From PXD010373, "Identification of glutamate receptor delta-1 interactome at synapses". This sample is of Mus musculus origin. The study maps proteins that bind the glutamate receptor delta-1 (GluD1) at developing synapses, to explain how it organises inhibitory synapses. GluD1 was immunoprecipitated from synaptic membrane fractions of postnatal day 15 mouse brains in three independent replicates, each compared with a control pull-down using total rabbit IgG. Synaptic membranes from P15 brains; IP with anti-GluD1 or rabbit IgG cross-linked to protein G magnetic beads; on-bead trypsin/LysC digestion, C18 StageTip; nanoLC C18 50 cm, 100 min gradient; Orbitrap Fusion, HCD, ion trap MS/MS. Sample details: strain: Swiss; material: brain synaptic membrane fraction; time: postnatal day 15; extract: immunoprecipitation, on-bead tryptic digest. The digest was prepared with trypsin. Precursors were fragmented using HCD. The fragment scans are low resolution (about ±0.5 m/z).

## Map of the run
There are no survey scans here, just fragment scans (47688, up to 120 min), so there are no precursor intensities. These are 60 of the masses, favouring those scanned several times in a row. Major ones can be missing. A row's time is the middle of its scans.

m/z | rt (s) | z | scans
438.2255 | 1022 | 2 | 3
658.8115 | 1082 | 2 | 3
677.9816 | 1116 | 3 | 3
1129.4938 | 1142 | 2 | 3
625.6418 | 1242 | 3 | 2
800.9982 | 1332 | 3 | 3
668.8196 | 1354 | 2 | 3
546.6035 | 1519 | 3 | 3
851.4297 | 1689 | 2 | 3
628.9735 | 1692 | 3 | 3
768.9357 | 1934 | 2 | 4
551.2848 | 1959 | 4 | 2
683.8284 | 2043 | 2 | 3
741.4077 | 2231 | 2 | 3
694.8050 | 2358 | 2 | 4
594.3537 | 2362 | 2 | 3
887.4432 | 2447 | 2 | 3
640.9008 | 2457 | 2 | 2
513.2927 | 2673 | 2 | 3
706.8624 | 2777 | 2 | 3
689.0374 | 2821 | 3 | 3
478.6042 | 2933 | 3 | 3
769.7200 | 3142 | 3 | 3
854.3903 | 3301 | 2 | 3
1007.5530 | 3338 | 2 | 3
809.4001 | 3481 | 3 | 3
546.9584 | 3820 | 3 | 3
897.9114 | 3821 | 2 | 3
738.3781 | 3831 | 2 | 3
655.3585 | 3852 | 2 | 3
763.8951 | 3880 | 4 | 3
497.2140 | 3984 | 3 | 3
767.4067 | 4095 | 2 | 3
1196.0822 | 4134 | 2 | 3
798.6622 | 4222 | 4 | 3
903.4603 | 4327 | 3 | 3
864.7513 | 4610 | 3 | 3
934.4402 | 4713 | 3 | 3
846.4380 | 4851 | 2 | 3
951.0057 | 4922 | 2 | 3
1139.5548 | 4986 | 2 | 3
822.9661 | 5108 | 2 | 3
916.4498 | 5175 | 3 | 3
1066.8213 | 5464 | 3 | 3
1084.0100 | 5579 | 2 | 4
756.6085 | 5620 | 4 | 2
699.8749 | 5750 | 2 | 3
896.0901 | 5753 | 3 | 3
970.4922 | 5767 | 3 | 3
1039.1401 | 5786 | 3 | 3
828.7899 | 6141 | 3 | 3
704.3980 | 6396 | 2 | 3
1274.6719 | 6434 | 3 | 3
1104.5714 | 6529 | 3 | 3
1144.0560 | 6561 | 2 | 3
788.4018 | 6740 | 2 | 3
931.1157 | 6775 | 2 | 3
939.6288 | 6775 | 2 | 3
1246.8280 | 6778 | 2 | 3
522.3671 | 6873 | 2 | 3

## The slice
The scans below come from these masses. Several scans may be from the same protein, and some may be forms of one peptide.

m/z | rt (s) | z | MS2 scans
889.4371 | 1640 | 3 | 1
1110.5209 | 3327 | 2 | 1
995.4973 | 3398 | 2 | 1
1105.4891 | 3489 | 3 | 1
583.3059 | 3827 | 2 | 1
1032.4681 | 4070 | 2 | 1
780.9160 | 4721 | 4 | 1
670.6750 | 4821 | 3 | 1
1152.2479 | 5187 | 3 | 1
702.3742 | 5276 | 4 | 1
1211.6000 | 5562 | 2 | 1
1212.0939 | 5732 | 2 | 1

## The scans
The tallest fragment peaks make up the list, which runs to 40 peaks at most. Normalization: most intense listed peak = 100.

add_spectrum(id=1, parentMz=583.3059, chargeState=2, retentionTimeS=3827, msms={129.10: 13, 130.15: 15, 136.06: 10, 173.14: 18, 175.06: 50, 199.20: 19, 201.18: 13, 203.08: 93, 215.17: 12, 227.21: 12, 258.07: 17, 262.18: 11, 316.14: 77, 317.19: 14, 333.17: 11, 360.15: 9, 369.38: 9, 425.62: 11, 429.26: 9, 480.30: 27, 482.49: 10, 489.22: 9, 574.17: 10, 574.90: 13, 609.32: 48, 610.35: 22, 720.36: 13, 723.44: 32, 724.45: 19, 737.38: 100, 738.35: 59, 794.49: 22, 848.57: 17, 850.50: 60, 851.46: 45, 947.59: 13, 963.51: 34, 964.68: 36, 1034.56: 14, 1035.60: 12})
Assignments:
262.18 → y2 +SR
333.17 → y3 +A
480.30 → y4 +F
609.32 → y5 +E
737.38 → y6 +Q
369.38 → y6 2+
850.50 → y7 +L
963.51 → y8 +L
482.49 → y8 2+
1034.56 → y9 +A
203.08 → b2 +MA
316.14 → b3 +L
429.26 → b4 +L
720.36 → y6-NH3
360.15 → y6-H2O 2+
175.06 → a2 or y1
574.17 → precursor-H2O 2+
610.35 → y5 M+1
738.35 → y6 M+1
Peptide call: MALLQEFASR, secure, 99%

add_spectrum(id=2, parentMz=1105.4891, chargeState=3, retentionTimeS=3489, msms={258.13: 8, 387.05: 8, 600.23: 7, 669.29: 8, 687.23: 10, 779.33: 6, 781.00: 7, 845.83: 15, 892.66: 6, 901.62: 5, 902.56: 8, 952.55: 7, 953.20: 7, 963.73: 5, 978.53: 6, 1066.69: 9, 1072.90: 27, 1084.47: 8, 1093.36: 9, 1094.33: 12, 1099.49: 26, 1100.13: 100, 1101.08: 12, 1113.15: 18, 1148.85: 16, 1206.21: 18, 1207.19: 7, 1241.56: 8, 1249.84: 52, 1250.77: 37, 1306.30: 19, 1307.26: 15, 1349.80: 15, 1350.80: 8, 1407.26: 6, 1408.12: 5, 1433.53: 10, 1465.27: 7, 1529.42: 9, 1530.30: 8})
Assignments:
781.00 → y13 2+
845.83 → y14 2+ +E
952.55 → y16 2+ +TI
1084.47 → y18 2+ +TY
1113.15 → y19 2+ +G
1148.85 → y20 2+ +A
1206.21 → y21 2+ +D
1249.84 → y22 2+ +S
1306.30 → y23 2+ +L
1349.80 → y24 2+ +S
1407.26 → y25 2+ +D
1529.42 → y27 2+ +ED
258.13 → b2 +QE
387.05 → b3 +E
1241.56 → y10-H2O
600.23 → b5-NH3
687.23 → b6-NH3
1099.49 → precursor-H2O 3+
Peptide call: QEEDDSLSDAGTYTIETEAQDQEVEEARR, secure, 99%

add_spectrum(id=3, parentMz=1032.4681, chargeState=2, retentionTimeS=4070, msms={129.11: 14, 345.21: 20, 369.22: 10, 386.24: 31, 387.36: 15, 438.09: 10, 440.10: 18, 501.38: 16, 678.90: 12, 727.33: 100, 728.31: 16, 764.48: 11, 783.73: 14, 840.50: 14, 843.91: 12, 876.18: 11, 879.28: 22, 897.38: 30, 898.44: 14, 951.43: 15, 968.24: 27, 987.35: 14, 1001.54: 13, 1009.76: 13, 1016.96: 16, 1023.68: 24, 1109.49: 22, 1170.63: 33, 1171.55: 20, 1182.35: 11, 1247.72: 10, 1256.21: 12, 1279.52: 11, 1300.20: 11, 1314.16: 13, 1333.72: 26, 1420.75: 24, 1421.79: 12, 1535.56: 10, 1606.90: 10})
Assignments:
386.24 → y4
727.33 → y7 +PED
840.50 → y8 +L
897.38 → y9 +G
1170.63 → y12 +SDA
1333.72 → y13 +Y
1420.75 → y14 +S
1535.56 → y15 +D
1606.90 → y16 +A
345.21 → b3 +WAS
369.22 → y4-NH3
951.43 → y10-NH3
440.10 → b4-H2O
501.38 → y5 or a5
1023.68 → precursor-H2O 2+
728.31 → y7 M+1
898.44 → y9 M+1
1171.55 → y12 M+1
1421.79 → y14 M+1
Peptide call: WASLADSYSDAGLPEDGPGR, secure, 99%

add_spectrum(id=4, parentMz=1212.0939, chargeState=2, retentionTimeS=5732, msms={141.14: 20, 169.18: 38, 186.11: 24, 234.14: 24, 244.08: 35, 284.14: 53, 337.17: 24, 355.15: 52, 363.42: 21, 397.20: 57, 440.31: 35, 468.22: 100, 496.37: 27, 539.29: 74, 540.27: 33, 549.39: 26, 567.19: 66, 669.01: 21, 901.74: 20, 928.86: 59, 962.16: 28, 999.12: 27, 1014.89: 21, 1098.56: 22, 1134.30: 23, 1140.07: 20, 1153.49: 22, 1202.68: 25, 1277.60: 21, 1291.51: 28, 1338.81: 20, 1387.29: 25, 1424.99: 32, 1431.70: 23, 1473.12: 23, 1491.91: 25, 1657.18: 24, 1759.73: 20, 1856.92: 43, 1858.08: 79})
Assignments:
244.08 → y2 +PK
1277.60 → y12
1424.99 → y13 +F
1759.73 → y16 +TSF
1856.92 → y17 +P
928.86 → y17 2+
169.18 → b2 +AP
355.15 → b4 +GE
468.22 → b5 +L
567.19 → b6 +V
1431.70 → b14
337.17 → b4-H2O
549.39 → b6-H2O
141.14 → a2
440.31 → a5
539.29 → a6
Peptide call: APGELVPTSFFIGDQN[Deamidated]GEATFPK, favoured, 75%; or APGELVPTSFFIGDQ[Deamidated]NGEATFPK, outside chance, 10%
The doubt is over which residue is modified.

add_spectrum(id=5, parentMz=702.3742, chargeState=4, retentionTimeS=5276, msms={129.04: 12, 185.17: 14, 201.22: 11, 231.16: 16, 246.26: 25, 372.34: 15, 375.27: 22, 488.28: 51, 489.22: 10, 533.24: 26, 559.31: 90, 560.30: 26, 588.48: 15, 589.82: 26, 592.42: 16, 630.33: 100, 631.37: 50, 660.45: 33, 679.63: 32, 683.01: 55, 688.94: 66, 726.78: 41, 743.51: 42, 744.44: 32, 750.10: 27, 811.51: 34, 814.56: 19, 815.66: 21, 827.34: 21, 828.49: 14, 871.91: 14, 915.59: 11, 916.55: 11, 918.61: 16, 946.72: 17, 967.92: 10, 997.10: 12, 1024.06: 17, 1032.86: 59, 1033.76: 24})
Assignments:
246.26 → y2 +AR
375.27 → y3 +E
488.28 → y4 +L
559.31 → y5 +A
630.33 → y6 +A
743.51 → y7 +L
372.34 → y7 2+
814.56 → y8 +A
915.59 → y9 +T
871.91 → y16 2+
827.34 → b7
533.24 → b9 2+ +TH
589.82 → b10 2+ +L
588.48 → b15 3+
946.72 → b16 2+ +E
997.10 → b17 2+ +T
1032.86 → b18 2+ +A
688.94 → b18 3+
726.78 → b19 3+ +L
201.22 → a2
811.51 → b22 3+ or y22 3+
489.22 → y4 M+1
560.30 → y5 M+1
631.37 → y6 M+1
828.49 → b7 M+1
Peptide call: LDFHAQDTHLILKETETALAALEAR, secure, 99%

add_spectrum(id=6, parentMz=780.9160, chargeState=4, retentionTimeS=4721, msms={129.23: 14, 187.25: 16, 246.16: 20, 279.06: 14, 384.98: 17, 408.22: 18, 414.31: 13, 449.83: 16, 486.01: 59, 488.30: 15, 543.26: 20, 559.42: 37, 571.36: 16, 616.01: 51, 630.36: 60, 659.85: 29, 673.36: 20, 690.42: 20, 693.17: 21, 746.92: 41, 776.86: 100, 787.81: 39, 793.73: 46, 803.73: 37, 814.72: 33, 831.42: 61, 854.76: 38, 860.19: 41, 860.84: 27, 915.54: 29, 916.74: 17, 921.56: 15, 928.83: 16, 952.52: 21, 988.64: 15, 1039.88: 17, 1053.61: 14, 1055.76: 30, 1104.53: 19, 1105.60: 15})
Relative to scan 5, the neutral mass is about 314.17 Da heavier. The peaks in common include scan 5's y2, y4, y5, y6 and y9. Shifted by that mass, divided by the ion's charge: that scan's b10 2+ to 746.92 (b13 2+ here), b18 3+ to 793.73 (b21 3+ here), b19 3+ to 831.42 (b22 3+ here).
Assignments:
246.16 → y2 +AR
488.30 → y4 +LE
559.42 → y5 +A
630.36 → y6 +A
408.22 → y8 2+ +AL
915.54 → y9 +T
543.26 → b5
690.42 → b6 +F
414.31 → b7 2+ +H
449.83 → b8 2+ +A
571.36 → b10 2+ +QD
746.92 → b13 2+ +THL
803.73 → b14 2+ +I
988.64 → b17 2+ +LKE
793.73 → b21 3+
831.42 → b22 3+ +L
854.76 → b23 3+ +A
673.36 → b6-NH3
814.72 → y15 2+ or y8
860.19 → b15 2+ or y23 3+
916.74 → y9 M+1
Peptide call: ASRLDFHAQDTHLILKETETALAALEAR, secure, 99%

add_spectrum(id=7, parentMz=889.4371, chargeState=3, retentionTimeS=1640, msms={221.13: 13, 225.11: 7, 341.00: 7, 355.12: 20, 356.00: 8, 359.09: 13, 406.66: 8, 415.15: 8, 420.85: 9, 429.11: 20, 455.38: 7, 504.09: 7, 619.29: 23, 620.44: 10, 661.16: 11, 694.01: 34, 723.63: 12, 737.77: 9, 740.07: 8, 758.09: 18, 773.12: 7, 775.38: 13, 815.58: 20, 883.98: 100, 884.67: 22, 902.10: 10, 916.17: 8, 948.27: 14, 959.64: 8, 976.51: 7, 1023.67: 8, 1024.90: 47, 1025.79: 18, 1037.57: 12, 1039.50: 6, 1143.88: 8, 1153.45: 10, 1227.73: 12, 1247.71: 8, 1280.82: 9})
Assignments:
619.29 → y6
1037.57 → y10
1280.82 → y12 +KD
959.64 → y18 2+
694.01 → b13 2+
758.09 → b14 2+ +K
815.58 → b15 2+ +D
1024.90 → b19 2+
902.10 → y17-H2O 2+
620.44 → y6 M+1
Peptide call: VSSATFRPVIRGDKDESSDGGMAQR, uncertain, 60%

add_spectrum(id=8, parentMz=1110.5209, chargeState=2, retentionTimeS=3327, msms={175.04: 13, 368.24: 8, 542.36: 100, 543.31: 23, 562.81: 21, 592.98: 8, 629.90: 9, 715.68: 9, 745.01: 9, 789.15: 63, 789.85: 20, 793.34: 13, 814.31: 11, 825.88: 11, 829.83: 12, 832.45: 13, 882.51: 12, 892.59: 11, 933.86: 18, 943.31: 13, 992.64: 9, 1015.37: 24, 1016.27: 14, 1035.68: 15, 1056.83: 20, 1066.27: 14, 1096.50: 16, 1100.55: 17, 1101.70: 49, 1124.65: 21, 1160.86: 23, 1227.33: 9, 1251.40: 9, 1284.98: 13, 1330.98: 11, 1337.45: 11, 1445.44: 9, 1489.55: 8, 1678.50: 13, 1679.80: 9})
Assignments:
175.04 → y1 +R
542.36 → y5
1124.65 → y11
562.81 → y11 2+
789.15 → y15 2+
1096.50 → b10
1101.70 → precursor-H2O 2+
543.31 → y5 M+1
Peptide call: WASLADSYSDAGLPEDGPGRR, probable, 90%

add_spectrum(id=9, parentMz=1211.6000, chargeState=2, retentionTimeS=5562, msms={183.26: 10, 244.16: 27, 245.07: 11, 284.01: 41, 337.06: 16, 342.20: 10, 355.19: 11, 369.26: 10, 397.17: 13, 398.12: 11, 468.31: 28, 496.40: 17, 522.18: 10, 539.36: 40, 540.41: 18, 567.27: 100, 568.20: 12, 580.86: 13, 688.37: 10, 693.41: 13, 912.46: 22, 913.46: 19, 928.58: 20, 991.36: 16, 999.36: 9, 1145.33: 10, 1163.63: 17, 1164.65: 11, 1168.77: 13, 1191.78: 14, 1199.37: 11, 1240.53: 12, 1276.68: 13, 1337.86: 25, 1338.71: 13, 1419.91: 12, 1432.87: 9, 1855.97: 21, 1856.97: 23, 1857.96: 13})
Assignments:
244.16 → y2 +PK
1163.63 → y11
1276.68 → y12 +I
1855.97 → y17
928.58 → y17 2+
355.19 → b4
468.31 → b5 +L
567.27 → b6 +V
539.36 → a6
568.20 → b6 M+1
1164.65 → y11 M+1
1856.97 → y17 M+1
Peptide call: APGELVPTSFFIGDQNGEATFPK, probable, 90%

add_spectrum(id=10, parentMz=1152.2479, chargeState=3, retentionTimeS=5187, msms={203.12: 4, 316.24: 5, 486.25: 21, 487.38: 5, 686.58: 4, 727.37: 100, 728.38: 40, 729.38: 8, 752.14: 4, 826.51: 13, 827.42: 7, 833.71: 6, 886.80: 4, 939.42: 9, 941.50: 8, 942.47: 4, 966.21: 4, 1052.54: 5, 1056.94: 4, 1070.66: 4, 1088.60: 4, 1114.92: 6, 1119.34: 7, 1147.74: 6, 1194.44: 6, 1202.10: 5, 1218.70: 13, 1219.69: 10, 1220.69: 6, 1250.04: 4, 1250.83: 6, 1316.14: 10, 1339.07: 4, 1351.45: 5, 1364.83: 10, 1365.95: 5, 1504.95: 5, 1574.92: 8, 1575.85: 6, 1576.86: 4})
Assignments:
486.25 → y5
727.37 → y8 +PGS
826.51 → y9 +V
939.42 → y10 +L
1052.54 → y11 +L
1070.66 → y21 2+
1119.34 → y22 2+ +P
203.12 → b2 +MA
316.24 → b3 +L
686.58 → b6 +LQE
833.71 → b7 +F
1147.74 → b10 +ASR
1218.70 → b11 +A
1574.92 → b15
966.21 → b18 2+ +PQM
1202.10 → b22 2+
1364.83 → b25 2+ +LLV
1250.83 → y13-NH3
1504.95 → y29-H2O 2+
487.38 → y5 M+1
728.38 → y8 M+1
827.42 → y9 M+1
1219.69 → b11 M+1
1575.85 → b15 M+1
Peptide call: MALLQEFASRAPGMAPQMEQQSLLVPGSPGGQK, probable, 90%

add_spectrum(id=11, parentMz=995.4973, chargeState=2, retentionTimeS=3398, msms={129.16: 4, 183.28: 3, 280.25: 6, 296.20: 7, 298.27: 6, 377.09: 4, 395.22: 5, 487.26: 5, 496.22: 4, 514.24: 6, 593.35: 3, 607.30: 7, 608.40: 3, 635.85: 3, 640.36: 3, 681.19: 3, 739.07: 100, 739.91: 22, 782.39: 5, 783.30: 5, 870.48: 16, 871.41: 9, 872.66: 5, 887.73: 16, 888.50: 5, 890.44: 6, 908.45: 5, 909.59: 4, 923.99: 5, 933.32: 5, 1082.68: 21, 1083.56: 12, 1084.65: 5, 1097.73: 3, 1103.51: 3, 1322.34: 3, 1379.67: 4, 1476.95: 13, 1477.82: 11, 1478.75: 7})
Assignments:
487.26 → y5
870.48 → y10
1082.68 → y12 +PD
1379.67 → y15 +PTV
1476.95 → y16 +P
739.07 → y16 2+
782.39 → y17 2+ +S
887.73 → y19 2+ +PL
514.24 → b5
908.45 → b9
296.20 → b3-H2O
496.22 → b5-H2O
593.35 → b6-H2O
890.44 → b9-H2O
1103.51 → b11-NH3
871.41 → y10 M+1
909.59 → b9 M+1
1083.56 → y12 M+1
1477.82 → y16 M+1
Peptide call: ESPLSPPTVPDPGGATPGSAR, probable, 90%

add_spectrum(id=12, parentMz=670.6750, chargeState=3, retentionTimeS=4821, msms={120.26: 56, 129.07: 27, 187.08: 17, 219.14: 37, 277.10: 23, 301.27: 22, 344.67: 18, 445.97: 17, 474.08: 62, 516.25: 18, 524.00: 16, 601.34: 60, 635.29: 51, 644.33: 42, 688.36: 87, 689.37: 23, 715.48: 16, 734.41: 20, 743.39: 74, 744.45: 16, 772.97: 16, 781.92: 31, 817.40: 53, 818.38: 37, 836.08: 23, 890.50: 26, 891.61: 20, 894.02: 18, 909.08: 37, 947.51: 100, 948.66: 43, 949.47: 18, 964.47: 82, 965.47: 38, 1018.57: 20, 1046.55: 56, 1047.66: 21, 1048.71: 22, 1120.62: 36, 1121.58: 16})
Assignments:
601.34 → y5
301.27 → y5 2+
688.36 → y6 +S
344.67 → y6 2+
817.40 → y7 +E
964.47 → y8 +F
1120.62 → y10 +GV
516.25 → b4
644.33 → b5 +Q
743.39 → b6 +V
890.50 → b7 +F
445.97 → b7 2+
947.51 → b8 +G
1046.55 → b9 +V
524.00 → b9 2+
129.07 → a1
715.48 → a6
1018.57 → a9
120.26 → Imm-F
689.37 → y6 M+1
744.45 → b6 M+1
948.66 → b8 M+1
965.47 → y8 M+1
1047.66 → b9 M+1
1121.58 → y10 M+1
Peptide call: RMIDQVFGVFESPELSR, secure, 99%

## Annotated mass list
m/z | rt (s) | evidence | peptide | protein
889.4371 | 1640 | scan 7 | VSSATFRPVIRGDKDESSDGGMAQR (uncertain) | Cep170b, if the peptide is right
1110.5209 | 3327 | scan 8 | WASLADSYSDAGLPEDGPGRR | Cep170b
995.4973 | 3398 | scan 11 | ESPLSPPTVPDPGGATPGSAR | Cep170b
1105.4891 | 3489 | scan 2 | QEEDDSLSDAGTYTIETEAQDQEVEEARR | Cep170b
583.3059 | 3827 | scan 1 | MALLQEFASR | Cep170b
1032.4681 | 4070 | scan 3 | WASLADSYSDAGLPEDGPGR | Cep170b
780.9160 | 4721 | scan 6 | ASRLDFHAQDTHLILKETETALAALEAR | Cep170b
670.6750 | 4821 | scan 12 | RMIDQVFGVFESPELSR | Cep170b
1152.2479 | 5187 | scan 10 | MALLQEFASRAPGMAPQMEQQSLLVPGSPGGQK | Cep170b
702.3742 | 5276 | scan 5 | LDFHAQDTHLILKETETALAALEAR | Cep170b
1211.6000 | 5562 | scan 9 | APGELVPTSFFIGDQNGEATFPK | Cep170b
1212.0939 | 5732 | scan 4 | APGELVPTSFFIGDQN[Deamidated]GEATFPK (site uncertain) | Cep170b

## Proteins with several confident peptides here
- Scans 1, 2, 3, 4, 5, 6, 8, 9, 10, 11 and 12: 10 peptides of Centrosomal protein of 170 kDa protein B (Cep170b, Q80U49). These scans cover residues 556-600, 626-658, 663-683, 778-800, 894-921 and 977-997 of its 1574 residues. Scan 7 may belong here too.